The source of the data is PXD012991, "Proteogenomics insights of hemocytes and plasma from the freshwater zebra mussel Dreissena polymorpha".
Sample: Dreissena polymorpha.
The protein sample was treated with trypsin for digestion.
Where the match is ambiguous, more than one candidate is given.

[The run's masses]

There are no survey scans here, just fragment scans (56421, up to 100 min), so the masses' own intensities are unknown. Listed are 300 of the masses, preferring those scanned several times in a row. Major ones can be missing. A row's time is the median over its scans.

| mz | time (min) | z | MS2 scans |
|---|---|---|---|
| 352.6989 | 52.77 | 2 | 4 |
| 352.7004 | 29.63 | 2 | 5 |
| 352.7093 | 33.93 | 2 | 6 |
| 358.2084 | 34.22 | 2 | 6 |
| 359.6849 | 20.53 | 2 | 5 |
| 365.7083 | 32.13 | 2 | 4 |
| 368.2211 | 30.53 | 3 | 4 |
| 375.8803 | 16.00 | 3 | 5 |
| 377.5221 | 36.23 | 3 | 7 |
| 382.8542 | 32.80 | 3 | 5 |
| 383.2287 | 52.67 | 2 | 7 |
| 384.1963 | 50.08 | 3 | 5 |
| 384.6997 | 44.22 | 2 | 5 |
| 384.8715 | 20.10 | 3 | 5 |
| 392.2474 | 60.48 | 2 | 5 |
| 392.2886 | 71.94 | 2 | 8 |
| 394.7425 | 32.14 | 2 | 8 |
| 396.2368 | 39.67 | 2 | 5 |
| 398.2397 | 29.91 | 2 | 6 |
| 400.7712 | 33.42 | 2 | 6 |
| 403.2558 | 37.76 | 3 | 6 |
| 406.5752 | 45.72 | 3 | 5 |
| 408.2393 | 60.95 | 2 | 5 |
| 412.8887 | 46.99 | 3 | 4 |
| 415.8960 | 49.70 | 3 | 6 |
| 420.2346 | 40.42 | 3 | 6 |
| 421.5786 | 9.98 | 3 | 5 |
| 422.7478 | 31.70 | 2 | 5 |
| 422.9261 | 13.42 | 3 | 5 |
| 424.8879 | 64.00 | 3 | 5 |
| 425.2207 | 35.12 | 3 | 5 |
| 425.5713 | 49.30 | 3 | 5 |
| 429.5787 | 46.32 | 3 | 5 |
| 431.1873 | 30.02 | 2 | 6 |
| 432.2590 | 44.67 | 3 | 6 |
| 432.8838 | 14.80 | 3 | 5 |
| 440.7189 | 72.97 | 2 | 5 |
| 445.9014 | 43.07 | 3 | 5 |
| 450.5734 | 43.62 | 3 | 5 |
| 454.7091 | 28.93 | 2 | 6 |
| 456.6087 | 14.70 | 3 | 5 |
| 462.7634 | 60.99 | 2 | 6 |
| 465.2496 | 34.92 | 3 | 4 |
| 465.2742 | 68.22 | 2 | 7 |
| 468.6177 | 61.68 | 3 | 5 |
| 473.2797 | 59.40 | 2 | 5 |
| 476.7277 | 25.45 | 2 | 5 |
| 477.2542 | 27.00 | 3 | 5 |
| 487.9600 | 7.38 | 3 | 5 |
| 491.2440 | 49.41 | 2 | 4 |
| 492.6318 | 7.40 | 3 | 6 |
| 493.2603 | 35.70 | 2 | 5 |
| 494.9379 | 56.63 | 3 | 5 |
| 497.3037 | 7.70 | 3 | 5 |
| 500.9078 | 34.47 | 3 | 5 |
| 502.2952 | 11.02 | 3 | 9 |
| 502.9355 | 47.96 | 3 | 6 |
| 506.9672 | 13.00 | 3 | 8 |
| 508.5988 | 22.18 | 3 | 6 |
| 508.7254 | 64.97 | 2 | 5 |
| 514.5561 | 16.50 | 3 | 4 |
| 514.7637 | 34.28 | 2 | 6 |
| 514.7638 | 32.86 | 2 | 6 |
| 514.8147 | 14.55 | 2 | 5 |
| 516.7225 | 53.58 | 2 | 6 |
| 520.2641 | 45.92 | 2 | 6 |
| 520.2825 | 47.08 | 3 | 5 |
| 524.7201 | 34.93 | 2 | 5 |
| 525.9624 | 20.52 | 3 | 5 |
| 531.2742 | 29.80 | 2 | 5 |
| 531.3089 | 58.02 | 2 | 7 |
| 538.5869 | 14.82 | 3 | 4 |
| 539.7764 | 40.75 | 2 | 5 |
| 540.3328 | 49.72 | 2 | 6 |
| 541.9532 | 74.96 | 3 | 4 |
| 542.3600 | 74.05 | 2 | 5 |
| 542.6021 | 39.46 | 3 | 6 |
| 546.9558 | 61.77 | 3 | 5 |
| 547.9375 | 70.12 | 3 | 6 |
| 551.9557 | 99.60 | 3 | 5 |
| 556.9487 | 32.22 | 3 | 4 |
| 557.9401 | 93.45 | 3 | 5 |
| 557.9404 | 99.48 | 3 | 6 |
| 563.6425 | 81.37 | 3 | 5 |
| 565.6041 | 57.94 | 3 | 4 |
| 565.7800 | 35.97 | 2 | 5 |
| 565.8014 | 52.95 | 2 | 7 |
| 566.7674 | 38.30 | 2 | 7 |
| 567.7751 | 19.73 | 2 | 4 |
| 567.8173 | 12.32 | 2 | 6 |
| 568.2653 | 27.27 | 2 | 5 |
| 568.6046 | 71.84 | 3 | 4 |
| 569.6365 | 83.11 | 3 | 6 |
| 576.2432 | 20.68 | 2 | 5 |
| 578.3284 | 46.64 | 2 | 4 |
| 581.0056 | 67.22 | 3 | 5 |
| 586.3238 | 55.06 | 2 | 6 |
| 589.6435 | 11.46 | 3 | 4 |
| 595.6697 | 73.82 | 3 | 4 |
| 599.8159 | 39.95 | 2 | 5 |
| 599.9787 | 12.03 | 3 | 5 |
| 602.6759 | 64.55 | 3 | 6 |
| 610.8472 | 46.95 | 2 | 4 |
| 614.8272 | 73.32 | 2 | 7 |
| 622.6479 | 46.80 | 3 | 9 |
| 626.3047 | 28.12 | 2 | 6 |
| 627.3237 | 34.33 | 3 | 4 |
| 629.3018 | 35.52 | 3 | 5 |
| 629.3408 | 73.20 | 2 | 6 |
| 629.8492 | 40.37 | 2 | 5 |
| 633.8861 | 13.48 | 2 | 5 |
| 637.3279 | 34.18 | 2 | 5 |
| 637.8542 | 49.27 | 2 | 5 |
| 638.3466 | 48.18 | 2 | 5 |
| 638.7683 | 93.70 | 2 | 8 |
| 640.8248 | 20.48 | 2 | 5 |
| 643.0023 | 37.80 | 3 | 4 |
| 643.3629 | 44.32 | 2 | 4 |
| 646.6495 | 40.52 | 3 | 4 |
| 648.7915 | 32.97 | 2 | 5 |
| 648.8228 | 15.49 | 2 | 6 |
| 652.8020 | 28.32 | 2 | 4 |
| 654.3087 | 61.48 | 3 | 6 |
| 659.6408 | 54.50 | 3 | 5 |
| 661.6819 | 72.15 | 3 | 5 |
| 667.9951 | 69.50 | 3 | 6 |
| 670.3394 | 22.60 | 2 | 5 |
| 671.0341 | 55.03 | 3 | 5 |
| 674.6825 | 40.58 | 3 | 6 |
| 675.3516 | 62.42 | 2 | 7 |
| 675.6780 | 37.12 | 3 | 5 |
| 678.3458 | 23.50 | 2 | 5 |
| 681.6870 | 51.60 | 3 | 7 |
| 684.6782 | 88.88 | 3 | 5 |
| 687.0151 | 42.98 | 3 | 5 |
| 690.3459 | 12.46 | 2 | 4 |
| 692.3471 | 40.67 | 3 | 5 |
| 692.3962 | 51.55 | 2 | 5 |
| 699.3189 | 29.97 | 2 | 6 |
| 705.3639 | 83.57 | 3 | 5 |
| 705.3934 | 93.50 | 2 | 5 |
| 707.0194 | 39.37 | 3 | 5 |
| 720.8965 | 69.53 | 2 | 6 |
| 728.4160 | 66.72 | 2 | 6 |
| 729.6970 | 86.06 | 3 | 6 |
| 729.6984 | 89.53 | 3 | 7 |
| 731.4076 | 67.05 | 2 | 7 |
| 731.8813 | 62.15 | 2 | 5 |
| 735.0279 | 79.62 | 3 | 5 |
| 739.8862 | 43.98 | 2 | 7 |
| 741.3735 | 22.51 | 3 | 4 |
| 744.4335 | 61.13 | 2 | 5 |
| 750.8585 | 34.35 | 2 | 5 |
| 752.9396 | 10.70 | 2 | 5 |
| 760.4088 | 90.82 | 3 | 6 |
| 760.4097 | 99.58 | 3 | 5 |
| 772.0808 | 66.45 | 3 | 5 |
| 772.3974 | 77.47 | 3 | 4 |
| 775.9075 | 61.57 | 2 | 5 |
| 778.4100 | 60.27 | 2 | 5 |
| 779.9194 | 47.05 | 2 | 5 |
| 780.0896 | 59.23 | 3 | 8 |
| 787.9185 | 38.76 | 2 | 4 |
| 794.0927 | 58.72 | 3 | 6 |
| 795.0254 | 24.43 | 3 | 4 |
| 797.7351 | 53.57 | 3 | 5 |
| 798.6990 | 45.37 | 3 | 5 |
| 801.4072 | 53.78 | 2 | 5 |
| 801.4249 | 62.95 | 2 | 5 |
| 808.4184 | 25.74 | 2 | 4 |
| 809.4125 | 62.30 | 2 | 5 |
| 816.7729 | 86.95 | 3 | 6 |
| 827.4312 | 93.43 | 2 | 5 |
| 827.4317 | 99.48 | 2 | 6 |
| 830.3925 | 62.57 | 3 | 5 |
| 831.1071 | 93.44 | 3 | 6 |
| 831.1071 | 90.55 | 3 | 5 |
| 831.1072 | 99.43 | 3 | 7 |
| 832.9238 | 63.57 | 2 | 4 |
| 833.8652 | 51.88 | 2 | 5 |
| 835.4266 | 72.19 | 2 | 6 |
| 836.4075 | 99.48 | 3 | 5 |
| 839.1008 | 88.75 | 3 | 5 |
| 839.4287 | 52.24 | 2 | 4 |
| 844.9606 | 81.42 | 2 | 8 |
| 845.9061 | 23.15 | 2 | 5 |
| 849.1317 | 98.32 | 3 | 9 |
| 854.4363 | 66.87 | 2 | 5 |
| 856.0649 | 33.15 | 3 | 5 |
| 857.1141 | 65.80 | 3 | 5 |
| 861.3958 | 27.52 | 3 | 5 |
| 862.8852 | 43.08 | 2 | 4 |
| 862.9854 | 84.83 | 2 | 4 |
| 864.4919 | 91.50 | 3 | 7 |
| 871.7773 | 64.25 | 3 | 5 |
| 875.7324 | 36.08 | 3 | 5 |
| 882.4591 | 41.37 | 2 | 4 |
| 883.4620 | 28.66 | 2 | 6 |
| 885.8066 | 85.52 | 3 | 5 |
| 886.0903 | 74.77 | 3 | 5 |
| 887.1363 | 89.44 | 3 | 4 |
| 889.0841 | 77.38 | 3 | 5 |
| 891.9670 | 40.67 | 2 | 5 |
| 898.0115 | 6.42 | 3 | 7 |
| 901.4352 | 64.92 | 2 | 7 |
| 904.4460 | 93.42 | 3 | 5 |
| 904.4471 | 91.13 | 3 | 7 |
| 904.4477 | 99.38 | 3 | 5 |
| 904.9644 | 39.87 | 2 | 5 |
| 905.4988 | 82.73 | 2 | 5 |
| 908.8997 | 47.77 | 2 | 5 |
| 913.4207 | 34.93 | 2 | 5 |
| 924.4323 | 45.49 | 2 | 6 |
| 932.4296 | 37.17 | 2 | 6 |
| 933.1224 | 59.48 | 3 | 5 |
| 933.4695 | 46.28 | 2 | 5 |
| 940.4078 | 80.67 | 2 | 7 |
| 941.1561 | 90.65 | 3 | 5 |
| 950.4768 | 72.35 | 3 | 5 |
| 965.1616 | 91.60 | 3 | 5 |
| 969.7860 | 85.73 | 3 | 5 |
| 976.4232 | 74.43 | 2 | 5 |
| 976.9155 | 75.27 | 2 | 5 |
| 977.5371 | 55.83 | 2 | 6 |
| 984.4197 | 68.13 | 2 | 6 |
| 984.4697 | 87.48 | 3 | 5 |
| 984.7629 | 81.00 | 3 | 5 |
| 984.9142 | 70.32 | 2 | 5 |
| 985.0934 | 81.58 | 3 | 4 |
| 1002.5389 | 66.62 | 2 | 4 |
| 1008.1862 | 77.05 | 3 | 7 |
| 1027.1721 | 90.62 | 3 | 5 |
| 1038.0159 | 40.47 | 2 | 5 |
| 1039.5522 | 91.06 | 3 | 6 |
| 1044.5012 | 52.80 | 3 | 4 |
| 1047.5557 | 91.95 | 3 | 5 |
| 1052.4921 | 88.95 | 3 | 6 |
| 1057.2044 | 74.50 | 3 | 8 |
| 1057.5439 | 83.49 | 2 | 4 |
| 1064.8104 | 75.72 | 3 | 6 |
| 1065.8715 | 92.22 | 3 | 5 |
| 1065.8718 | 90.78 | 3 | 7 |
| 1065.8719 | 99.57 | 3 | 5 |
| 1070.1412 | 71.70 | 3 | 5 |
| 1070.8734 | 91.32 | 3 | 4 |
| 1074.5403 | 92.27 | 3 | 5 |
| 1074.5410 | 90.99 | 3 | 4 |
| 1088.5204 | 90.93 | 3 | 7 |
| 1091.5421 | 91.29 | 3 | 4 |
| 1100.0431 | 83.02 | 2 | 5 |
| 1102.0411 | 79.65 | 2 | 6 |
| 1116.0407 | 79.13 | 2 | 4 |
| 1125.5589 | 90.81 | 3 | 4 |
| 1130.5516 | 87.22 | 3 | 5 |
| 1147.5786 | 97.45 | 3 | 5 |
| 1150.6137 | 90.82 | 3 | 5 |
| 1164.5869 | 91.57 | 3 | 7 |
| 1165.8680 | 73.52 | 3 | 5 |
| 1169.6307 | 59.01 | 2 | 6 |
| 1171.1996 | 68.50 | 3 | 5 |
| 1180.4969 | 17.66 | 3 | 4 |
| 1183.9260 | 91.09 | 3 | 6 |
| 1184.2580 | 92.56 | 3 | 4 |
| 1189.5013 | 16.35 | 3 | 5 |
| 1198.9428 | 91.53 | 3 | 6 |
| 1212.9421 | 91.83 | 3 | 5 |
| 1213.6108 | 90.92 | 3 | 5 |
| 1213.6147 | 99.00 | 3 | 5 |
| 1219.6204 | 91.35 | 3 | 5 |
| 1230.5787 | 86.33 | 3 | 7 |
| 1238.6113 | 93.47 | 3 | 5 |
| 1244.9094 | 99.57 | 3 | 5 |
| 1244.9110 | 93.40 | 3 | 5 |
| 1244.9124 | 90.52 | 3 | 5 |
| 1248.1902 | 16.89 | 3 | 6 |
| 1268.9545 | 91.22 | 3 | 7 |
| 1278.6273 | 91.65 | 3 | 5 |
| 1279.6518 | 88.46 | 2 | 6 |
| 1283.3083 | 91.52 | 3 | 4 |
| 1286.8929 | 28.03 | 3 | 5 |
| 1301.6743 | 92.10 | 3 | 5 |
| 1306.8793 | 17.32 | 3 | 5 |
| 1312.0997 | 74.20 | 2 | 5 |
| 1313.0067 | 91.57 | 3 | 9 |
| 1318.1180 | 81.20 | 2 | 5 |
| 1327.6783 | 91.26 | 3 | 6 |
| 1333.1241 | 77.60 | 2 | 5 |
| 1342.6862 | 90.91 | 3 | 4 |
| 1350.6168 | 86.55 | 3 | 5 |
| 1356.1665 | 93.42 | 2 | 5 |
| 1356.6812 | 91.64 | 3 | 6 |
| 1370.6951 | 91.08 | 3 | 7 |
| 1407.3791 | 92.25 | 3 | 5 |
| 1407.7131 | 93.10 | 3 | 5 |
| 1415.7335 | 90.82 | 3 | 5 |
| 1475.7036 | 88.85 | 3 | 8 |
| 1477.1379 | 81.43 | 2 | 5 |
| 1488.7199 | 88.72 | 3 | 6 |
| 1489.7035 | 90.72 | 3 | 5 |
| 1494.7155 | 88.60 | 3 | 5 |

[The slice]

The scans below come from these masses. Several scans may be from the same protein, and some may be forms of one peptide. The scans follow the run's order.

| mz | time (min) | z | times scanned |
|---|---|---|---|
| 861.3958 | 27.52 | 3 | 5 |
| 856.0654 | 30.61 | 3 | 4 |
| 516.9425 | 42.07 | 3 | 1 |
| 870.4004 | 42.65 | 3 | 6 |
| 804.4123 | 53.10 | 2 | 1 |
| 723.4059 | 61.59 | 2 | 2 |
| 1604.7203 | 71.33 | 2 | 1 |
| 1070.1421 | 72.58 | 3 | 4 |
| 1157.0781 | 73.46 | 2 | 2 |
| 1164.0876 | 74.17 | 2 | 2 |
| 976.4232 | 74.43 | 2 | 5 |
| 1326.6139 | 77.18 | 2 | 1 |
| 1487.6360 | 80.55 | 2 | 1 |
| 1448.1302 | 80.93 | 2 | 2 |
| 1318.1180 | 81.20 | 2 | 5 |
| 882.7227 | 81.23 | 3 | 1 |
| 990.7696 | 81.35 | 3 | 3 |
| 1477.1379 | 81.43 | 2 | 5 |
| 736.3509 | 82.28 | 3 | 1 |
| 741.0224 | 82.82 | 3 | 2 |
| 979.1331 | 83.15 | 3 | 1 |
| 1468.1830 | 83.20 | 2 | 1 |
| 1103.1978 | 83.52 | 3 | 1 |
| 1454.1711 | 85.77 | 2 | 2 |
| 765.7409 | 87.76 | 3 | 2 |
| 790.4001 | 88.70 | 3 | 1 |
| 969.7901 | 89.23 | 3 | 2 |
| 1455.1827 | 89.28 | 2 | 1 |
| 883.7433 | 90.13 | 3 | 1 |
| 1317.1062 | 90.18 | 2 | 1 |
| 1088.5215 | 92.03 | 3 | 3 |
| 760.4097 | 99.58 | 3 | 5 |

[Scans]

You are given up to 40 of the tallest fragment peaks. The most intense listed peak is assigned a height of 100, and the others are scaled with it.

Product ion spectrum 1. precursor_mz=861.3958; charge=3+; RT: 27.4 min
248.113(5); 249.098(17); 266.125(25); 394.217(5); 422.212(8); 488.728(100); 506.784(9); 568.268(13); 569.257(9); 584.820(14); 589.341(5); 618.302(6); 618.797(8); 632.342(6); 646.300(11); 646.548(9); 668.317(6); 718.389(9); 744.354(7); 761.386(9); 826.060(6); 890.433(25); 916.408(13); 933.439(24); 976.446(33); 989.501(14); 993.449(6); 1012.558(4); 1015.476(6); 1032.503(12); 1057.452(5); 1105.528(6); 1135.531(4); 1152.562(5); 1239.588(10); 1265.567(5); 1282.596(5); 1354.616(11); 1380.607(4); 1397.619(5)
Assigned peaks:
266.125  b2
890.433  y8
249.098  b2-NH3
989.501  y9
568.268  y10-NH3^2
569.257  b5
718.389  y6
422.212  b4
668.317  b6
394.217  a4
1152.562  y10
248.113  b2-H2O
589.341  y5
1135.531  y10-NH3
Candidates:
* HQGVM(ox)VGMGLKDC(cam)YVGDEAQSKR as its M+1 isotope: long shot
From: a variant or close relative of Actin (DPMN_090958, A0A9D4QYS5), if the peptide is right

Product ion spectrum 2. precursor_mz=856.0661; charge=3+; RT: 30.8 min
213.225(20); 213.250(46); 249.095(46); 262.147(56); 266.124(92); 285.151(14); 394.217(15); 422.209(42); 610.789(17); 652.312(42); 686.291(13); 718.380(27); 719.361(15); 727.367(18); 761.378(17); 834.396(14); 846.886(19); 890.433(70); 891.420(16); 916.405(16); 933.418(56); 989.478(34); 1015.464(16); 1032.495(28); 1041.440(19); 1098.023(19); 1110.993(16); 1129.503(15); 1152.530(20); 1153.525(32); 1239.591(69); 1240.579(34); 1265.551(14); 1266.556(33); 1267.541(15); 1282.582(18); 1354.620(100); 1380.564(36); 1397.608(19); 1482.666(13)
Assigned peaks:
266.124  b2
249.095  b2-NH3
652.312  b6
422.209  b4
1153.525  y10
891.420  y8
1015.464  b19-H2O^2
719.361  y6
394.217  a4
285.151  internal QGV
834.396  y7
Candidates:
* HQGVMVGMGLKDC(cam)YVGDEAQ(deam)SKR: toss-up
* HQGVMVGMGLKDC(cam)YVGDEAQSKR as its M+1 isotope: long shot
The extra dalton could be deamidation or an isotope peak.
From: a variant or close relative of Actin (DPMN_090958, A0A9D4QYS5), if the peptide is right

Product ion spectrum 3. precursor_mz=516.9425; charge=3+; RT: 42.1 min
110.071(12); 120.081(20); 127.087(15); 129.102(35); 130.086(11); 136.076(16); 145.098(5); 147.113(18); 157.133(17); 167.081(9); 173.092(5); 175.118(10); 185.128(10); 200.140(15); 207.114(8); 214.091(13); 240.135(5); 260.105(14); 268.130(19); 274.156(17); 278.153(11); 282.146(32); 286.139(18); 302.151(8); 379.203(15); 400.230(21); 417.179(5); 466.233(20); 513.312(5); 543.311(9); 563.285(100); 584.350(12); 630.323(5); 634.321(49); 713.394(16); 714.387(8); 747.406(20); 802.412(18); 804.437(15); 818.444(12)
Assigned peaks:
563.285  y5
634.321  y6
129.102  y1-H2O
282.146  y5^2
747.406  y7
466.233  y4
268.130  internal PST-H2O
286.139  internal PST
147.113  y1
802.412  b7
157.133  internal AL-CO
379.203  y3
260.105  b2
818.444  y8
130.086  y1-NH3
278.153  y2
185.128  internal AL
630.323  b5
145.098  internal TA-CO
417.179  internal PSTM
173.092  internal TA
Candidates:
* MQKEITALAPSTMK: near certain
From: a variant or close relative of Actin (DPMN_090958, A0A9D4QYS5)

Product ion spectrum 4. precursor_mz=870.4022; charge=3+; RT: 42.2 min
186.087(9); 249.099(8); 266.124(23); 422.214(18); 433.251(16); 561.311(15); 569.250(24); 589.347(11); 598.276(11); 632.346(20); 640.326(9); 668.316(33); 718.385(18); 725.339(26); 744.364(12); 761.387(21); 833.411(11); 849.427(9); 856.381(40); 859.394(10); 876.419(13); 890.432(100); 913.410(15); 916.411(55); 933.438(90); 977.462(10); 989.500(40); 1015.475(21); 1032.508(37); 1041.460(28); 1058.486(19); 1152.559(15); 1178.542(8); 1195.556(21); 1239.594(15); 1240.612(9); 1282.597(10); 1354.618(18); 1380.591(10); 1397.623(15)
Assigned peaks:
890.432  y8
989.500  y9
856.381  b8
668.316  b6
725.339  b7
569.250  b5
266.124  b2
422.214  b4
718.385  y6
1152.559  y10
833.411  y7
589.347  y5
186.087  internal QG
640.326  a6
249.099  b2-NH3
Candidates:
* HQGVM(ox)VGMGLK(fo)DC(cam)YVGDEAQSKR: very likely
From: a variant or close relative of Actin (DPMN_090958, A0A9D4QYS5)

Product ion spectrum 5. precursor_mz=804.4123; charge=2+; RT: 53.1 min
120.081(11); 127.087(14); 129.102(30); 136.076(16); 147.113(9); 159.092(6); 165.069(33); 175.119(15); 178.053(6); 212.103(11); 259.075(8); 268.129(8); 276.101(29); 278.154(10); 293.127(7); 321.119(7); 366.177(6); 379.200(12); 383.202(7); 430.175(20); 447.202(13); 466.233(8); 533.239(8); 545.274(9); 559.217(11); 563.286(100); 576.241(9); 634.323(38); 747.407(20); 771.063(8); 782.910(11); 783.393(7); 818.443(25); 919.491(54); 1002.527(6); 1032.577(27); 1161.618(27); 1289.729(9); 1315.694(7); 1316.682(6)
Relative to scan 3, this peptide measures about 59.00 Da heavier. Shared peaks include that scan's y1, y2, y3, y4, y5, y6, y7 and y8.
Assigned peaks:
563.286  y5
919.491  y9
634.323  y6
129.102  y1-H2O
276.101  b2
1032.577  y10
1161.618  y11
818.443  y8
747.407  y7
430.175  b3-NH3
447.202  b3
379.200  y3
559.217  b4-NH3
212.103  b2-CH4SO
278.154  y2
147.113  y1
576.241  b4
545.274  y5-H2O
259.075  b2-NH3
466.233  y4
1315.694  y12-NH3
383.202  b3-CH4SO
Candidates:
* M(ox)QK(carb)EITALAPSTMK: very likely
From: a variant or close relative of Actin (DPMN_090958, A0A9D4QYS5)

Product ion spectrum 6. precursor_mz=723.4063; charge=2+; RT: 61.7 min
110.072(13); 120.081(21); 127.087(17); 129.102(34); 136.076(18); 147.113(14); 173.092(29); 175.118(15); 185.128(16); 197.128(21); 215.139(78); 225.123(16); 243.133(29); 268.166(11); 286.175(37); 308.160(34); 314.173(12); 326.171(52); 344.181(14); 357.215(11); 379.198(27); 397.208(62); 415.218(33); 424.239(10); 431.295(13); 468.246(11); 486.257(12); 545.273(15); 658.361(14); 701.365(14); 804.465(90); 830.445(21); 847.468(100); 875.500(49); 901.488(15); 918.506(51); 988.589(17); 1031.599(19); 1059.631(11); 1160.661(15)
Assigned peaks:
847.468  y7
215.139  a2
397.208  b4-H2O
326.171  b3-H2O
918.506  y8
286.175  internal ITA
129.102  y1-H2O
415.218  b4
243.133  b2
173.092  internal TA
830.445  y7-NH3
1031.599  y9
185.128  internal AL
225.123  b2-H2O
901.488  y8-NH3
701.365  internal PSTMK(carb)I
147.113  y1
344.181  b3
431.295  y3
357.215  internal TALA
268.166  internal ITA-H2O
424.239  y7^2
Candidates:
* EITALAPSTMK(carb)IK: very likely
From: a variant or close relative of Actin (DPMN_090958, A0A9D4QYS5)

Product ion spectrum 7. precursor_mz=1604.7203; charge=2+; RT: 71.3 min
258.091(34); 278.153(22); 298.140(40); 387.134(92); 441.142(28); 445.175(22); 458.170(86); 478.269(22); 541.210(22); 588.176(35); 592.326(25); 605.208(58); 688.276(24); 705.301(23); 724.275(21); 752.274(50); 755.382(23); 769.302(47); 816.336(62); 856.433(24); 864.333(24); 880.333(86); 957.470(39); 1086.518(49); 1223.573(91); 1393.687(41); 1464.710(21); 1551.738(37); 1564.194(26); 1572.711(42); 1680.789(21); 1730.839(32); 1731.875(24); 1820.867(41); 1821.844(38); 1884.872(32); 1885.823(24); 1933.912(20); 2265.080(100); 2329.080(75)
Assigned peaks:
2265.080  y21-CH4SO
387.134  b3
1223.573  y10
880.333  b7
2329.080  y21
605.208  b5
752.274  b6
1086.518  y9
1572.711  precursor-CH4SO^2
1393.687  y12
957.470  y8
1551.738  y14
258.091  b2
1884.872  y17
856.433  y7
755.382  y6
445.175  internal PESM
478.269  y4
278.153  y2
1464.710  y13
724.275  a6
1680.789  y15
Candidates:
* C(cam)PESMFQPSFLGM(ox)ESAGIHETTYNSIMK: very likely
From: a variant or close relative of Actin (DPMN_090958, A0A9D4QYS5)

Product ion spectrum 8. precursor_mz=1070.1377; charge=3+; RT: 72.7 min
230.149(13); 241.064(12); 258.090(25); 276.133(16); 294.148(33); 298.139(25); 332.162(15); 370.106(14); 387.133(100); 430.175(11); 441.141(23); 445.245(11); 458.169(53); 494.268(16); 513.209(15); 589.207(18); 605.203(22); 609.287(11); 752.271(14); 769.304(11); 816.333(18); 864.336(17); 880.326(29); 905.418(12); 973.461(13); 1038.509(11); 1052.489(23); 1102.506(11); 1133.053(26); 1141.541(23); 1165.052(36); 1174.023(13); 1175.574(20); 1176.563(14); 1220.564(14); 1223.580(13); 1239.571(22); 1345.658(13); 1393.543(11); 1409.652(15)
Same neutral mass as scan 7, at another charge. A modification may sit on another residue here, which would move the fragments between the two sites. The peaks in common include that scan's b2, b3, b5, b6 and b7.
Assigned peaks:
387.133  b3
1165.052  y21^2
294.148  y2
880.326  b7
258.090  b2
605.203  b5
1239.571  y10
494.268  y4
276.133  internal FQ
332.162  internal PSF
1220.564  y22-NH3^2
752.271  b6
973.461  y8
230.149  y2-CH4SO
1038.509  y9-CH4SO
445.245  internal PSFL
1102.506  y9
Candidates:
* C(cam)PESMFQPSFLGMESAGIHETTYNSIM(ox)K: very likely
From: a variant or close relative of Actin (DPMN_090958, A0A9D4QYS5)

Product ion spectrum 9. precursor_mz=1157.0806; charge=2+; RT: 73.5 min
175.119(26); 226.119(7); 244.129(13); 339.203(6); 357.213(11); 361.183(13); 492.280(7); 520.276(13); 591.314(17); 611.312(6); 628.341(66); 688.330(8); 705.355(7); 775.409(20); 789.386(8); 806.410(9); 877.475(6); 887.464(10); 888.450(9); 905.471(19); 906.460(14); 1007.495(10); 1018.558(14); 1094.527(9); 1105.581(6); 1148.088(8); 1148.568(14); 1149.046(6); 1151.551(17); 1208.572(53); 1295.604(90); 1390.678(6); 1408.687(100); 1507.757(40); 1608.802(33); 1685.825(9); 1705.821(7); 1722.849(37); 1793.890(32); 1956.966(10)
Assigned peaks:
1408.687  y14
1295.604  y13
628.341  y6
1208.572  y12
1507.757  y15
1722.849  y17
1608.802  y16
1793.890  y18
175.119  y1
775.409  y7
905.471  b8
591.314  b5
1151.551  y11
1018.558  b9
1148.568  precursor-NH3^2
244.129  b2
520.276  b4
361.183  y3
357.213  b3
887.464  b8-H2O
1007.495  y9
1685.825  b16
1094.527  y10
806.410  b7
888.450  b8-NH3
688.330  b6-NH3
492.280  a4
705.355  b6
226.119  b2-H2O
1705.821  y17-NH3
877.475  a8
339.203  b3-H2O
611.312  y6-NH3
1105.581  b10
1390.678  b14-NH3
Candidates:
* KDLYANTVLSGGSTMFPGIADR: near certain
From: a variant or close relative of Actin (DPMN_090958, A0A9D4QYS5)

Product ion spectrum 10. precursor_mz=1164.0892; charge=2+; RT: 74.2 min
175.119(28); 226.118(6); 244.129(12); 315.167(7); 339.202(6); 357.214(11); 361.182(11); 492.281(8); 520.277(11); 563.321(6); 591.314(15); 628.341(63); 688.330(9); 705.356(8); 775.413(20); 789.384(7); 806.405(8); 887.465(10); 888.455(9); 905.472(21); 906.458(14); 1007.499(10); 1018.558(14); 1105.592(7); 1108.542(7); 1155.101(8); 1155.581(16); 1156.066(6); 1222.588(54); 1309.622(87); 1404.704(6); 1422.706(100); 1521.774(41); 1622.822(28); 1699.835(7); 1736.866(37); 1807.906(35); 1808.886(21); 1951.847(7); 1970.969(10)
Assigned peaks:
1422.706  y14
1309.622  y13
628.341  y6
1222.588  y12
1521.774  y15
1736.866  y17
1807.906  y18
1622.822  y16
175.119  y1
905.472  b8
775.413  y7
1155.581  precursor-NH3^2
591.314  b5
906.458  y8
1018.558  b9
244.129  b2
357.214  b3
520.277  b4
361.182  y3
887.465  b8-H2O
1970.969  y19
1007.499  y9
688.330  b6-NH3
888.455  b8-NH3
705.356  b6
806.405  b7
492.281  a4
1108.542  y10
1105.592  b10
789.384  b7-NH3
315.167  internal NTV
1699.835  b16
563.321  a5
226.118  b2-H2O
1404.704  b14-NH3
339.202  b3-H2O
Candidates:
* KDLYANTVLSGGTTMFPGIADR: near certain
From: a variant or close relative of Actin (DPMN_090958, A0A9D4QYS5)

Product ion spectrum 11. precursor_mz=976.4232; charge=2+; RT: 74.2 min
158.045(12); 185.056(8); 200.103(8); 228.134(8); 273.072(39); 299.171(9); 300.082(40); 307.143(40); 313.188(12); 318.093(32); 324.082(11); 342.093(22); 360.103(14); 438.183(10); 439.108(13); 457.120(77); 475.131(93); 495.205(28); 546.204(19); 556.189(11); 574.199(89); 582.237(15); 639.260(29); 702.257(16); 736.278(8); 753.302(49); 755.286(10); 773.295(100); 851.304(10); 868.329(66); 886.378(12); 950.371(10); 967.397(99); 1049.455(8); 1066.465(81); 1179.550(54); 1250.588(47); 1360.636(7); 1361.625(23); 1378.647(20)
Assigned peaks:
773.295  b7
967.397  y9
475.131  b4
574.199  b5
1066.465  y10
457.120  b4-H2O
868.329  y8
1179.550  y11
753.302  y7
1250.588  y12
307.143  y2
300.082  internal DSD-H2O
273.072  b2
318.093  internal DSD
639.260  y6
495.205  y4
1361.625  y13-NH3
342.093  b3-H2O
1378.647  y13
546.204  a5
702.257  b6
582.237  y5
360.103  b3
158.045  b1
313.188  internal QAL
886.378  b8
556.189  b5-H2O
438.183  y3
851.304  y8-NH3
950.371  y9-NH3
755.286  b7-H2O
299.171  internal VQA
736.278  y7-NH3
200.103  internal QA
228.134  internal VQ
1360.636  y13-H2O
Candidates:
* (ac)-DDSDVQALVVDNGSGMC(cam)K: near certain
From: Actin (DPMN_090958, A0A9D4QYS5)

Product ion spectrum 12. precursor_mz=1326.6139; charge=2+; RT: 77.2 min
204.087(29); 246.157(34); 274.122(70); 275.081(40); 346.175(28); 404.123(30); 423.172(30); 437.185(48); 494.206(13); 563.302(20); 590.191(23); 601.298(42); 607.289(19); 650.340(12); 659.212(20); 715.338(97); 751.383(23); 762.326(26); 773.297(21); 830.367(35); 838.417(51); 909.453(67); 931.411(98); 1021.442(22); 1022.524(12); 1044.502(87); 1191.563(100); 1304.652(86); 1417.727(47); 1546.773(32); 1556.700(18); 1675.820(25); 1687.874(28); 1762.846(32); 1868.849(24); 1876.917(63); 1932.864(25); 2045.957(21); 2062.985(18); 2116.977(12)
Assigned peaks:
274.122  b2
909.453  y9
838.417  y8
437.185  b3
423.172  internal C(cam)YV
1932.864  y17
1868.849  y17-CH4SO
751.383  y7
2045.957  y18
563.302  y5
607.289  b5
494.206  internal C(cam)YVA
2116.977  y19
650.340  y6
1022.524  y10
Candidates:
* LC(cam)YVALDFDQ(deam)EM(ox)QIASTSSSLEK: long shot
* LC(cam)YVALDFDQEM(ox)Q(deam)IASTSSSLEK: long shot
* LC(cam)YVALDFDQEM(ox)QIASTSSSLEK as its M+1 isotope: long shot
From: a variant or close relative of Actin (DPMN_090958, A0A9D4QYS5)

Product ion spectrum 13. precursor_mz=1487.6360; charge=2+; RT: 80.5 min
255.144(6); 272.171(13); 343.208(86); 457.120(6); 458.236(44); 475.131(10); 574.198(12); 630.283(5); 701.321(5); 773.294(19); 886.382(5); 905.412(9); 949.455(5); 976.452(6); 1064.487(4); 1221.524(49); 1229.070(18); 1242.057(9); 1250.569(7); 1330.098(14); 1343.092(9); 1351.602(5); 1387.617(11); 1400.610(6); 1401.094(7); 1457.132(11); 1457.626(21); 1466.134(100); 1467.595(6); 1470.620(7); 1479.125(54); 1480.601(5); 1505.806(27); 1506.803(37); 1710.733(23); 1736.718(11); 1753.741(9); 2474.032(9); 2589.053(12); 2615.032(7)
Assigned peaks:
343.208  y3
1479.125  precursor-NH3^2
458.236  y4
272.171  y2
905.412  y9
2615.032  b25-NH3
255.144  y2-NH3
976.452  y10
701.321  y7
630.283  y6
Candidates:
* YDEDIAGVVIDNGSGM(ox)C(cam)K(cm)AGFAGDDAPR: long shot
From: a variant or close relative of Actin (DPMN_090958, A0A9D4QYS5), if the peptide is right

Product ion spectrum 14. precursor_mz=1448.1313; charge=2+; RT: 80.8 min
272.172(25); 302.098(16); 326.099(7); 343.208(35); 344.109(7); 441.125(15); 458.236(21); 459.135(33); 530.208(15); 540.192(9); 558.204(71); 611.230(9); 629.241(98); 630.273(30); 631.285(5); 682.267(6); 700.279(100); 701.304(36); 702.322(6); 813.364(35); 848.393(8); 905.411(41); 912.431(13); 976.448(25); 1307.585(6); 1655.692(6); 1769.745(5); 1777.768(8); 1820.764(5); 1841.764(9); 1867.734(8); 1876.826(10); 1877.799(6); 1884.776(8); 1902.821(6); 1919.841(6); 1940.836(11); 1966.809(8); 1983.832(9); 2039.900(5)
Assigned peaks: no ion series assigned
Candidates: no confident match

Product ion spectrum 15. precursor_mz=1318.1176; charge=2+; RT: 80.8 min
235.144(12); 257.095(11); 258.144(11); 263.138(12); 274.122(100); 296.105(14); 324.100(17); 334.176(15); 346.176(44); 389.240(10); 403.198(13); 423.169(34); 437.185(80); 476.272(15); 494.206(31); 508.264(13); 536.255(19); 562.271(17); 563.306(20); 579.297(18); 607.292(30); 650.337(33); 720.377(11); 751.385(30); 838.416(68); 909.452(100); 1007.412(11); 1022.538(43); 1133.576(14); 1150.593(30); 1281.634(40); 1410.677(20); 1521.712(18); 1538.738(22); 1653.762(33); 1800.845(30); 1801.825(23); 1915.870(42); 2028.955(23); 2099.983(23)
Assigned peaks:
909.452  y9
274.122  b2
437.185  b3
838.416  y8
1022.538  y10
1915.870  y17
1281.634  y12
423.169  internal C(cam)YV
650.337  y6
1653.762  y15
494.206  internal C(cam)YVA
751.385  y7
1800.845  y16
607.292  b5
1150.593  y11
2099.983  y19
2028.955  y18
1538.738  y14
563.306  y5
1410.677  y13
536.255  b4
579.297  a5
1521.712  y14-NH3
324.100  internal C(cam)Y
476.272  y4
334.176  internal YVA
1133.576  y11-NH3
296.105  internal C(cam)Y-CO
263.138  internal YV
235.144  internal YV-CO
258.144  y2-H2O
720.377  b6
389.240  y3
Candidates:
* LC(cam)YVALDFDQEMQIASTSSSLEK: near certain
From: a variant or close relative of Actin (DPMN_090958, A0A9D4QYS5)

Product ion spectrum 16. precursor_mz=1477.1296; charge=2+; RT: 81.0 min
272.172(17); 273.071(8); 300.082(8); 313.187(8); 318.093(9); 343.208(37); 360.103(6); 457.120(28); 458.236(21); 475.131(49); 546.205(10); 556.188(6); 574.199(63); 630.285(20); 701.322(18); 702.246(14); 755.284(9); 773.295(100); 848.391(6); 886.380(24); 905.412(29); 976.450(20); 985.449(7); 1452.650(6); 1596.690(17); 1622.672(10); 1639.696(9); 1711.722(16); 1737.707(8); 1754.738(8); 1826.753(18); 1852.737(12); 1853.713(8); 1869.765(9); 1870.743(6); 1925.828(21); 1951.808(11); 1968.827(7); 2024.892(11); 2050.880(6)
Assigned peaks:
343.208  y3
905.412  y9
458.236  y4
630.285  y6
976.450  y10
701.322  y7
1596.690  y16
272.172  y2
318.093  internal DDS
300.082  internal DDS-H2O
848.391  y8
1452.650  y14
Candidates:
* C(cam)DDSDVAALVVDN(-nh3)GSGMC(cam)KAGFAGDDAPR: long shot
From: a variant or close relative of Actin (DPMN_090958, A0A9D4QYS5), if the peptide is right

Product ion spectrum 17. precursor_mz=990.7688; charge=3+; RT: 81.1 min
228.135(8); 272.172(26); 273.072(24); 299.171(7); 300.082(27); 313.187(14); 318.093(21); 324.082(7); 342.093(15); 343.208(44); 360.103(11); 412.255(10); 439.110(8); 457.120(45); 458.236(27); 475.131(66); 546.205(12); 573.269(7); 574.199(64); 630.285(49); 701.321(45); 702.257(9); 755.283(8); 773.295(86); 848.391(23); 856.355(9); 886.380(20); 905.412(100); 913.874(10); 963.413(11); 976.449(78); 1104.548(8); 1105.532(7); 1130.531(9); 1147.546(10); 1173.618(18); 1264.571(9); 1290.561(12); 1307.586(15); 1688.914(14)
Assigned peaks:
905.412  y9
976.449  y10
630.285  y6
701.321  y7
343.208  y3
458.236  y4
300.082  internal DDS-H2O
272.172  y2
848.391  y8
318.093  internal DDS
1264.571  y12
1104.548  y11
573.269  y5
Candidates:
* C(cam)DDSDVAALVVDNGSGMC(cam)KAGFAGDDAPR: very likely
From: a variant or close relative of Actin (DPMN_090958, A0A9D4QYS5)

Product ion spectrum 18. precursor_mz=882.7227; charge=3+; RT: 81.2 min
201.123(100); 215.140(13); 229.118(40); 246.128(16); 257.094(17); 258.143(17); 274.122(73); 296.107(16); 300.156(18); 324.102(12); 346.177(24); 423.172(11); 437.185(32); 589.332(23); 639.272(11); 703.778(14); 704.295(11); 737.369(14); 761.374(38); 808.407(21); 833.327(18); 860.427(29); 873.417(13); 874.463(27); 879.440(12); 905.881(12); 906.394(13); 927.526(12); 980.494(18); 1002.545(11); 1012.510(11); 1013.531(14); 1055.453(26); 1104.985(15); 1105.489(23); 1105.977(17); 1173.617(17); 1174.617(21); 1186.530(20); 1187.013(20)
Assigned peaks:
274.122  b2
437.185  b3
1105.489  y20^2
808.407  y8
1187.013  y21^2
300.156  internal ALD
258.143  y2-H2O
246.128  a2
737.369  y7
879.440  y9
704.295  y13^2
423.172  internal C(cam)YV
Candidates:
* LC(cam)YVALDFEQEM(ox)AT(ph)AASSSSLEK: long shot
* LC(cam)Y(ph)VALDFEQEM(ox)ATAASSSSLEK: long shot
Too few site-determining ions to place the modification firmly.
From: a variant or close relative of Actin (DPMN_090958, A0A9D4QYS5), if the peptide is right

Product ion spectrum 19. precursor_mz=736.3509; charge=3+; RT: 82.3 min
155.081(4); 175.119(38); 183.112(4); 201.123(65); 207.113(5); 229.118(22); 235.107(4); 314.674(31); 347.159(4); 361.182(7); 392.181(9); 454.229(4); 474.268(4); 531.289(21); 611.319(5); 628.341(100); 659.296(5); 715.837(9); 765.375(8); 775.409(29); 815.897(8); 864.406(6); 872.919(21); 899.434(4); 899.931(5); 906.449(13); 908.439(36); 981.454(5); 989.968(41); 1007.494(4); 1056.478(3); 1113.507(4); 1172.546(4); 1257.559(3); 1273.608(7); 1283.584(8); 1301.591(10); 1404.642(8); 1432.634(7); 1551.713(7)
Assigned peaks: no ion series assigned
Candidates: unknown

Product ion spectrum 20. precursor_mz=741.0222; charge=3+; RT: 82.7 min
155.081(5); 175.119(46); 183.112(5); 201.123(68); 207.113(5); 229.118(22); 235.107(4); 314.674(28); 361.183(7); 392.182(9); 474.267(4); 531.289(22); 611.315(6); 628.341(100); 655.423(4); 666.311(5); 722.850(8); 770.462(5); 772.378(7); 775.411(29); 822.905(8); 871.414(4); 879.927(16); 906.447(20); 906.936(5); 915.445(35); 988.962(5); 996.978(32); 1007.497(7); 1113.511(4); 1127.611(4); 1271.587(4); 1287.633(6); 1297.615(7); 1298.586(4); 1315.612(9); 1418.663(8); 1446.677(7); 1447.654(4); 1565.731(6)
Assigned peaks: no ion series assigned
Candidates: no confident match

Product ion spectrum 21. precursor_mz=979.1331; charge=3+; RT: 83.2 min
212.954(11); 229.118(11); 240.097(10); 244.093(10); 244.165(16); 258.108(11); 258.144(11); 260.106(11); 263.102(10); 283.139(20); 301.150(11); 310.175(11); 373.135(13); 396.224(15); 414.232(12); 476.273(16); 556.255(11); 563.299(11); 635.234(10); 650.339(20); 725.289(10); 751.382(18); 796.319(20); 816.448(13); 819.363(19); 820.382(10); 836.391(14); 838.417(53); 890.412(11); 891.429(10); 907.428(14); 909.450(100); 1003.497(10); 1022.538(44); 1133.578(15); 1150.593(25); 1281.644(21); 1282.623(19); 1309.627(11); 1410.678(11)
Against scan 15, this peptide measures about 300.16 Da heavier. Shared peaks include that scan's y6, y7, y8, y9, y10, y11, y12 and y13.
Assigned peaks:
909.450  y9
838.417  y8
1022.538  y10
1150.593  y11
1281.644  y12
283.139  b2-H2O
650.339  y6
1282.623  b10
819.363  b6-NH3
751.382  y7
476.273  y4
396.224  b3-H2O
1133.578  y11-NH3
836.391  b6
907.428  b7
373.135  internal DQE
414.232  b3
258.108  internal QE
556.255  b4-H2O
301.150  b2
1309.627  y23-NH3^2
1410.678  y13
258.144  y2-H2O
563.299  y5
260.106  internal MQ
890.412  b7-NH3
229.118  internal LD
244.093  internal DQ
891.429  y9-H2O
263.102  internal DF
1003.497  b8-NH3
240.097  internal QE-H2O
Candidates:
* EK(carb)LC(cam)YVALDFDQEMQIASTSSSLEK: very likely
From: a variant or close relative of Actin (DPMN_090958, A0A9D4QYS5)

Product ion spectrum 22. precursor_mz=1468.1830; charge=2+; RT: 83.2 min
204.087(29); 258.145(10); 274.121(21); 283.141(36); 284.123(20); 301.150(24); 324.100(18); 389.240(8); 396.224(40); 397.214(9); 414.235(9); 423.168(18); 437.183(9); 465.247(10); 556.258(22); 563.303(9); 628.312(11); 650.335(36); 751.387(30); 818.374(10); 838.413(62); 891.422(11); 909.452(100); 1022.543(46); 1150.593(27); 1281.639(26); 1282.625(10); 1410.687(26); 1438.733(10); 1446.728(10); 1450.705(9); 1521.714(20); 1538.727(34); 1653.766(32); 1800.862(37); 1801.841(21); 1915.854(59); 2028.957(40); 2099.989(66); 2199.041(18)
The same neutral mass as scan 21, at another charge and at about the same time. Shared peaks include that scan's y6, y7, y8, y9, y10, y11, y12 and y13.
Assigned peaks:
909.452  y9
2099.989  y19
838.413  y8
1915.854  y17
1022.543  y10
396.224  b3-H2O
2028.957  y18
1800.862  y16
650.335  y6
283.141  b2-H2O
1538.727  y14
1653.766  y15
751.387  y7
1150.593  y11
1281.639  y12
1410.687  y13
301.150  b2
556.258  b4-H2O
274.121  internal LC(cam)
284.123  b2-NH3
1521.714  y14-NH3
2199.041  y20
324.100  internal C(cam)Y
423.168  internal C(cam)YV
1282.625  b10
258.145  y2-H2O
818.374  b6-H2O
414.235  b3
437.183  internal LC(cam)Y
563.303  y5
397.214  b3-NH3
389.240  y3
Candidates:
* EK(carb)LC(cam)YVALDFDQEMQIASTSSSLEK: very likely
From: a variant or close relative of Actin (DPMN_090958, A0A9D4QYS5)

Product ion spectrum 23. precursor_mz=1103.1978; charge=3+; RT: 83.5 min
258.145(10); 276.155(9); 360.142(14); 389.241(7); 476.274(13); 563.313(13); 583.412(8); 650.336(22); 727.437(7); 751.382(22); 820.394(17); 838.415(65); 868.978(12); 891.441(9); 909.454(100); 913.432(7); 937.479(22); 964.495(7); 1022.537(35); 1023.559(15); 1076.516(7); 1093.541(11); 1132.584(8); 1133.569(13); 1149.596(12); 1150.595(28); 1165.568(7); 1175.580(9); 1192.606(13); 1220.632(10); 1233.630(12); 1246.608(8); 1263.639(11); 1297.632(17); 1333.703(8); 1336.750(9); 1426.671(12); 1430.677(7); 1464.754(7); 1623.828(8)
Assigned peaks:
909.454  y9
838.415  y8
1022.537  y10
1150.595  y11
650.336  y6
751.382  y7
1297.632  y12
1192.606  b9
1133.569  y11-NH3
476.274  y4
1233.630  y12-CH4SO
1426.671  y13
1093.541  b8
1263.639  b10
258.145  y2-H2O
276.155  y2
1175.580  b9-NH3
891.441  y9-H2O
1132.584  y11-H2O
1246.608  b10-NH3
389.241  y3
1076.516  b8-NH3
Candidates:
* DIKEK(carb)LC(cam)YVALDFDQEM(ox)QIASTSSSLEK: toss-up
* DIK(carb)EKLC(cam)YVALDFDQEM(ox)QIASTSSSLEK: toss-up
Too few site-determining ions to place the modification firmly.
From: a variant or close relative of Actin (DPMN_090958, A0A9D4QYS5)

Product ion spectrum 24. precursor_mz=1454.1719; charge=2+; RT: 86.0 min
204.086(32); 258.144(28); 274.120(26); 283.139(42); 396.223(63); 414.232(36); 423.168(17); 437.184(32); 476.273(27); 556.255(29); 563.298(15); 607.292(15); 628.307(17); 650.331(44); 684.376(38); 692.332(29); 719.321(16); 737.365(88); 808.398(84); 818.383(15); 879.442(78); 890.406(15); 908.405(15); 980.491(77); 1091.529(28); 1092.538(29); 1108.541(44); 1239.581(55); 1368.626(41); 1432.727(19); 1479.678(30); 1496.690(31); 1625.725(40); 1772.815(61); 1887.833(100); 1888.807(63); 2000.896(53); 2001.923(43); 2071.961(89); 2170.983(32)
Assigned peaks:
1887.833  y17
2071.961  y19
737.365  y7
808.398  y8
879.442  y9
980.491  y10
396.223  b3-H2O
1772.815  y16
1239.581  y12
2000.896  y18
650.331  y6
1108.541  y11
283.139  b2-H2O
1368.626  y13
1625.725  y15
414.232  b3
2170.983  b18
437.184  internal LC(cam)Y
1496.690  y14
1479.678  y14-NH3
1092.538  y11-NH3 iso1
556.255  b4-H2O
258.144  y2-H2O
1091.529  y11-NH3
476.273  y4
274.120  internal LC(cam)
423.168  internal C(cam)YV
719.321  b5-H2O
890.406  b7-NH3
818.383  b6-H2O
563.298  y5
Candidates:
* EK(carb)LC(cam)YVALDFEQEMQTAASSSSLEK: very likely
From: a variant or close relative of Actin (DPMN_090958, A0A9D4QYS5)

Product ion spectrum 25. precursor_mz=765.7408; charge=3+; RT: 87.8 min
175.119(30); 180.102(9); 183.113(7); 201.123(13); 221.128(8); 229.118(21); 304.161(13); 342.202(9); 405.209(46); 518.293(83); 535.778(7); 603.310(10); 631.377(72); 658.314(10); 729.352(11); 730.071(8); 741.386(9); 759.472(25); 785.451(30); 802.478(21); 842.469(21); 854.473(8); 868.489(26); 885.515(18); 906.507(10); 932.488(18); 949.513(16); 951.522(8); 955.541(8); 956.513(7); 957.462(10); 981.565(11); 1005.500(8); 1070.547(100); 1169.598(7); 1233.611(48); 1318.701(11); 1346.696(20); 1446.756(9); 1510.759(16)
Assigned peaks:
1070.547  b10
518.293  y4
631.377  y5
1233.611  b11
405.209  y3
175.119  y1
785.451  y6-NH3
229.118  b2
802.478  y6
1346.696  b12
885.515  y7-CH4SO
932.488  y7-NH3
949.513  y7
201.123  a2
304.161  y2
1318.701  a12
741.386  b7
342.202  b3
854.473  b8
535.778  b10^2
Candidates:
* LDLAGRDLTDYLM(ox)K(carb)ILTER: very likely
From: a variant or close relative of Actin (DPMN_090958, A0A9D4QYS5)

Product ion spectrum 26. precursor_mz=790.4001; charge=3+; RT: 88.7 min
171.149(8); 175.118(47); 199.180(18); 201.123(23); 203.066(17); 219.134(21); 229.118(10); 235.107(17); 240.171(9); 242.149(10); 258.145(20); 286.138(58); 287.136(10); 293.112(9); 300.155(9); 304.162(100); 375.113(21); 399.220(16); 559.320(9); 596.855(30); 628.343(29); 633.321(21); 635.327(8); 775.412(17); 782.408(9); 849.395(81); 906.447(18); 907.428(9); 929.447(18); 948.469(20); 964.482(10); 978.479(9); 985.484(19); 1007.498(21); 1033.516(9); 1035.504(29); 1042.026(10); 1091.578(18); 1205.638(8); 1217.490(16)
Assigned peaks:
286.138  b2
175.118  y1
628.343  y6
633.321  b5
1007.498  y9
948.469  b18^2
258.145  a2
906.447  y8
775.412  y7
399.220  b3
287.136  internal ANT
242.149  internal GIA
1033.516  y20-H2O^2
300.155  internal IAD
Candidates:
* K(ac)DLYANTVLSGGTTMFPGIADR: long shot
* (ac)-KDLYANTVLSGGTTMFPGIADR: long shot
Too few site-determining ions to place the modification firmly.
From: a variant or close relative of Actin (DPMN_090958, A0A9D4QYS5), if the peptide is right

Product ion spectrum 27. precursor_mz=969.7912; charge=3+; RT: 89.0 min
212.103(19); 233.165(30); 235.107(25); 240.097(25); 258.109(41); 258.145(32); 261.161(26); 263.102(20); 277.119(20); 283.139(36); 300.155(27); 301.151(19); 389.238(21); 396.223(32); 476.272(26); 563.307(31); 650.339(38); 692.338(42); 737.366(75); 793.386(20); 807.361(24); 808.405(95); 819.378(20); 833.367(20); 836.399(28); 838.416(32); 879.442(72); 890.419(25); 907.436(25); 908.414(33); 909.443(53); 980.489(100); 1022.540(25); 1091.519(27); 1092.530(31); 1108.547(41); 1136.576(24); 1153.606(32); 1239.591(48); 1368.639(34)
Same neutral mass as scan 24, at another charge, but 3 min later. Shared peaks include scan 24's y6, y7, y8, y9, y10, y11, y12 and y13.
Assigned peaks:
980.489  y10
808.405  y8
737.366  y7
879.442  y9
1239.591  y12
1108.547  y11
258.109  internal EQ
650.339  y6
283.139  b2-H2O
1368.639  y13
258.145  y2-H2O
396.223  b3-H2O
1092.530  y11-NH3 iso1
563.307  y5
836.399  b6
1091.519  y11-NH3
300.155  internal ALD
476.272  y4
907.436  b7
890.419  b7-NH3
240.097  internal EQ-H2O
235.107  internal DF-CO
389.238  y3
263.102  internal DF
819.378  b6-NH3
277.119  internal FE
301.151  b2
Candidates:
* EK(carb)LC(cam)YVALDFEQEMQTAASSSSLEK: very likely
From: a variant or close relative of Actin (DPMN_090958, A0A9D4QYS5)

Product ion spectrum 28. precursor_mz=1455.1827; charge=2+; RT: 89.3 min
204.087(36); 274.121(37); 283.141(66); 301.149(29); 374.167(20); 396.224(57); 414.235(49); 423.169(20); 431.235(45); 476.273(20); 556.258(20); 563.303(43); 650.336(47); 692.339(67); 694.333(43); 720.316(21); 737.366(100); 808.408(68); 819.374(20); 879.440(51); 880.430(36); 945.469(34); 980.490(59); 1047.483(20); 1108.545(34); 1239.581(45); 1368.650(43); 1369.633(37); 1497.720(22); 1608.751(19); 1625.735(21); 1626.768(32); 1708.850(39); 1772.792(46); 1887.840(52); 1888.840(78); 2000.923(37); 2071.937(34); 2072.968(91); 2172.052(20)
Assigned peaks:
737.366  y7
808.408  y8
980.490  y10
879.440  y9
650.336  y6
1772.792  b14
563.303  y5
694.333  b5
1368.650  b11
1625.735  b13
423.169  internal C(cam)YV
476.273  y4
Candidates:
* EKLC(cam)YVALDFEQEM(ox)R(cit)TAASSSSLEK: very likely
From: a variant or close relative of Actin (DPMN_090958, A0A9D4QYS5)

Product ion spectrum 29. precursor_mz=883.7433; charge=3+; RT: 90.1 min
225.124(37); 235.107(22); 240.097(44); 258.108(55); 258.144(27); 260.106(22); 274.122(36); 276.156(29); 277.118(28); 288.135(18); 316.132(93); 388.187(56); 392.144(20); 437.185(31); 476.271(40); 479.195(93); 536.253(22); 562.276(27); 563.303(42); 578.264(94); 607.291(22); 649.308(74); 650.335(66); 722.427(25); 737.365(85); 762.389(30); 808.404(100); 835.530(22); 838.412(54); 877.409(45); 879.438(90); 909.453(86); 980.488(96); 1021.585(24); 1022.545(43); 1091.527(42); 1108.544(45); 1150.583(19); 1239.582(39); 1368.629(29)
Compared with scan 24, the neutral mass is about 258.12 Da lighter. The peaks in common include that scan's y6, y7, y8, y9, y10, y11, y12 and y13.
Assigned peaks:
808.404  y8
980.488  y10
578.264  b4
479.195  b3
316.132  b2
879.438  y9
737.365  y7
650.335  y6
258.108  internal EQ
877.409  b7
1108.544  y11
240.097  internal EQ-H2O
1091.527  y11-NH3
563.303  y5
476.271  y4
1239.582  y12
762.389  b6
276.156  y2
1368.629  y13
277.118  internal FE
258.144  y2-H2O
260.106  internal MQ
392.144  internal DFE
288.135  a2
Candidates:
* (ac)-LC(cam)YVALDFEQEMQTAASSSSLEK: very likely
From: a variant or close relative of Actin (DPMN_090958, A0A9D4QYS5)

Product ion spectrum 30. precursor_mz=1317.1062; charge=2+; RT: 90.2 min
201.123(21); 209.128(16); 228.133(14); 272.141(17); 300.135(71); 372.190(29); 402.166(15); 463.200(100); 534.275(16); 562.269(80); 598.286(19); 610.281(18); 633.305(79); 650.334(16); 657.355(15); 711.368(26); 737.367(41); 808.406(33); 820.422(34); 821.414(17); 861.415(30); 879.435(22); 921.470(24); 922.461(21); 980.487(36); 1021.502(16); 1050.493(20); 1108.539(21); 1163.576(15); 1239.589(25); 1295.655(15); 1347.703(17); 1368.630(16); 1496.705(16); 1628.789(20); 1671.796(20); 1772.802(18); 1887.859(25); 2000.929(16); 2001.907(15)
Relative to scan 29, the neutral mass is about 16.01 Da lighter. Shared peaks include that scan's y6, y7, y8, y9, y10, y11, y12 and y13. Moved by the same mass: that scan's b7 to 861.415.
Assigned peaks:
463.200  b3
562.269  b4
633.305  b5
300.135  b2
737.367  y7
980.487  y10
808.406  y8
861.415  b7
372.190  internal QTAA
1239.589  y12
879.435  y9
1108.539  y11
201.123  internal SL
1772.802  y16
272.141  a2
1368.630  y13
2000.929  y18
650.334  y6
534.275  a4
1496.705  y14
Candidates:
* (+26)-LC(cam)YVALDFEQEMQTAASSSSLEK: very likely
From: a variant or close relative of Actin (DPMN_090958, A0A9D4QYS5)

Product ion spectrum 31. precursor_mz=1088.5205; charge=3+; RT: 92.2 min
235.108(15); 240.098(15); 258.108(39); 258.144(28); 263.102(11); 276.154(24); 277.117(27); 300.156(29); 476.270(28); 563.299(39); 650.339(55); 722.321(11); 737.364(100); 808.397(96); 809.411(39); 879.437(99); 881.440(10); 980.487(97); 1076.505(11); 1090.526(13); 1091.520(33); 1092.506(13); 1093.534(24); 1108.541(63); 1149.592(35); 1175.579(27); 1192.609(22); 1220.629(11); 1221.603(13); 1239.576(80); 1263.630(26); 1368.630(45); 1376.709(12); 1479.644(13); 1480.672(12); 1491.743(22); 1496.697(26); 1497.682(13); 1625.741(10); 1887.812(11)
Assigned peaks:
737.364  y7
879.437  y9
980.487  y10
808.397  y8
1239.576  y12
1108.541  y11
650.339  y6
1368.630  y13
258.108  internal EQ
563.299  y5
1091.520  y11-NH3
300.156  internal ALD
476.270  y4
258.144  y2-H2O
1175.579  b9-NH3
277.117  internal FE
1496.697  y14
1263.630  b10
276.154  y2
1093.534  b8
1192.609  b9
1491.743  b12
240.098  internal EQ-H2O
235.108  internal DF-CO
1090.526  y11-H2O
1479.644  y14-NH3
1376.709  b11
263.102  internal DF
1887.812  y17
1076.505  b8-NH3
1625.741  y15
Candidates:
* DIKEK(carb)LC(cam)YVALDFEQEMQTAASSSSLEK: toss-up
* DIK(carb)EKLC(cam)YVALDFEQEMQTAASSSSLEK: toss-up
Too few site-determining ions to place the modification firmly.
From: a variant or close relative of Actin (DPMN_090958, A0A9D4QYS5)

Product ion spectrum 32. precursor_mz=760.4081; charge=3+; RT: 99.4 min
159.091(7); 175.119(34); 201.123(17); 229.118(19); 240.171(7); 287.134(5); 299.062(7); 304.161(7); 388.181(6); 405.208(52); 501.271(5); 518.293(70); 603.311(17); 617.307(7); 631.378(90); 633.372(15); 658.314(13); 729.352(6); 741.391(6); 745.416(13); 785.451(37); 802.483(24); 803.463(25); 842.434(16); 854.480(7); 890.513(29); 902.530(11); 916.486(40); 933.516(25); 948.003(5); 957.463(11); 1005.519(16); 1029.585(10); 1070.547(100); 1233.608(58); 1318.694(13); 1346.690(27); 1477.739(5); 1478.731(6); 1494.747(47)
Against scan 25, this peptide measures about 16.00 Da lighter. Shared peaks include that scan's b11, b12, y1, y2, y3, y4, y5 and y6. Moved by the same mass: that scan's y7 to 933.516.
Assigned peaks:
1070.547  b10
631.378  y5
518.293  y4
1233.608  b11
405.208  y3
916.486  y7-NH3
785.451  y6-NH3
175.119  y1
1346.690  b12
933.516  y7
802.483  y6
229.118  b2
201.123  a2
1318.694  a12
1029.585  y8-NH3
304.161  y2
854.480  b8
617.307  b11^2
388.181  y3-NH3
1478.731  b13 iso1
741.391  b7
501.271  y4-NH3
287.134  y2-NH3
1477.739  b13
Candidates:
* LDLAGRDLTDYLMK(carb)ILTER: very likely
From: a variant or close relative of Actin (DPMN_090958, A0A9D4QYS5)

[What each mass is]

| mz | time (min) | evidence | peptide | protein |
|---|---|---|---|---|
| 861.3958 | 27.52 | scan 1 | HQGVM(ox)VGMGLKDC(cam)YVGDEAQSKR as its M+1 isotope (only a guess) | a variant or close relative of Actin (A0A9D4QYS5), if the peptide is right |
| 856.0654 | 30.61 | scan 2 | HQGVMVGMGLKDC(cam)YVGDEAQ(deam)SKR (only a guess) | a variant or close relative of Actin (A0A9D4QYS5), if the peptide is right |
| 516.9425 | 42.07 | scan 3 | MQKEITALAPSTMK | a variant or close relative of Actin (A0A9D4QYS5) |
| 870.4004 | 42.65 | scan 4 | HQGVM(ox)VGMGLK(fo)DC(cam)YVGDEAQSKR | a variant or close relative of Actin (A0A9D4QYS5) |
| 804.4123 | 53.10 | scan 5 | M(ox)QK(carb)EITALAPSTMK | a variant or close relative of Actin (A0A9D4QYS5) |
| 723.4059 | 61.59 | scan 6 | EITALAPSTMK(carb)IK | a variant or close relative of Actin (A0A9D4QYS5) |
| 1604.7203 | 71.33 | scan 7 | C(cam)PESMFQPSFLGM(ox)ESAGIHETTYNSIMK | a variant or close relative of Actin (A0A9D4QYS5) |
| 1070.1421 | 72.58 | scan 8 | C(cam)PESMFQPSFLGMESAGIHETTYNSIM(ox)K | a variant or close relative of Actin (A0A9D4QYS5) |
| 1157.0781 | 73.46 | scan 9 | KDLYANTVLSGGSTMFPGIADR | a variant or close relative of Actin (A0A9D4QYS5) |
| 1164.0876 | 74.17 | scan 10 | KDLYANTVLSGGTTMFPGIADR | a variant or close relative of Actin (A0A9D4QYS5) |
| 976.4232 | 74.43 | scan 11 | (ac)-DDSDVQALVVDNGSGMC(cam)K | Actin (A0A9D4QYS5) |
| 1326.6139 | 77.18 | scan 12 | LC(cam)YVALDFDQ(deam)EM(ox)QIASTSSSLEK (modification uncertain) | a variant or close relative of Actin (A0A9D4QYS5) |
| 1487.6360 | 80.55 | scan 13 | YDEDIAGVVIDNGSGM(ox)C(cam)K(cm)AGFAGDDAPR (only a guess) | a variant or close relative of Actin (A0A9D4QYS5), if the peptide is right |
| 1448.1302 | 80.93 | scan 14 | unknown | - |
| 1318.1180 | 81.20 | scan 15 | LC(cam)YVALDFDQEMQIASTSSSLEK | a variant or close relative of Actin (A0A9D4QYS5) |
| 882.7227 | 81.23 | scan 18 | LC(cam)YVALDFEQEM(ox)AT(ph)AASSSSLEK (only a guess) | a variant or close relative of Actin (A0A9D4QYS5), if the peptide is right |
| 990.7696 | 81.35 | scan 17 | C(cam)DDSDVAALVVDNGSGMC(cam)KAGFAGDDAPR | a variant or close relative of Actin (A0A9D4QYS5) |
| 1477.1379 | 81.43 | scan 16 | C(cam)DDSDVAALVVDN(-nh3)GSGMC(cam)KAGFAGDDAPR (only a guess) | a variant or close relative of Actin (A0A9D4QYS5), if the peptide is right |
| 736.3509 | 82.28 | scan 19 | unknown | - |
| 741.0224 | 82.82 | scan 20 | unknown | - |
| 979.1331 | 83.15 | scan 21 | EK(carb)LC(cam)YVALDFDQEMQIASTSSSLEK | a variant or close relative of Actin (A0A9D4QYS5) |
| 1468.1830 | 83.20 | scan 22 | EK(carb)LC(cam)YVALDFDQEMQIASTSSSLEK | a variant or close relative of Actin (A0A9D4QYS5) |
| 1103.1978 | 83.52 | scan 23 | DIKEK(carb)LC(cam)YVALDFDQEM(ox)QIASTSSSLEK (site uncertain) | a variant or close relative of Actin (A0A9D4QYS5) |
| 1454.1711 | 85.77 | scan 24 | EK(carb)LC(cam)YVALDFEQEMQTAASSSSLEK | a variant or close relative of Actin (A0A9D4QYS5) |
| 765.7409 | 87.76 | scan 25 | LDLAGRDLTDYLM(ox)K(carb)ILTER | a variant or close relative of Actin (A0A9D4QYS5) |
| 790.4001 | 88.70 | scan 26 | K(ac)DLYANTVLSGGTTMFPGIADR (only a guess) | a variant or close relative of Actin (A0A9D4QYS5), if the peptide is right |
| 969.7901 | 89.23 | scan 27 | EK(carb)LC(cam)YVALDFEQEMQTAASSSSLEK | a variant or close relative of Actin (A0A9D4QYS5) |
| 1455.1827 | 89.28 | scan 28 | EKLC(cam)YVALDFEQEM(ox)R(cit)TAASSSSLEK | a variant or close relative of Actin (A0A9D4QYS5) |
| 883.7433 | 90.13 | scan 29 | (ac)-LC(cam)YVALDFEQEMQTAASSSSLEK | a variant or close relative of Actin (A0A9D4QYS5) |
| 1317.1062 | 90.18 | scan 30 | (+26)-LC(cam)YVALDFEQEMQTAASSSSLEK | a variant or close relative of Actin (A0A9D4QYS5) |
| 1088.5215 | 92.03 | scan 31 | DIKEK(carb)LC(cam)YVALDFEQEMQTAASSSSLEK (site uncertain) | a variant or close relative of Actin (A0A9D4QYS5) |
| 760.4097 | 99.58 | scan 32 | LDLAGRDLTDYLMK(carb)ILTER | a variant or close relative of Actin (A0A9D4QYS5) |

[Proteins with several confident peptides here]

- Scans 3, 4, 5, 6, 7, 8, 9, 10, 11, 12, 15, 17, 21, 22, 23, 24, 25, 27, 28, 29, 30, 31 and 32: 16 peptides of Actin (DPMN_090958, A0A9D4QYS5) or of its close relatives. Scans 1, 2, 13, 16, 18 and 26 may belong here too.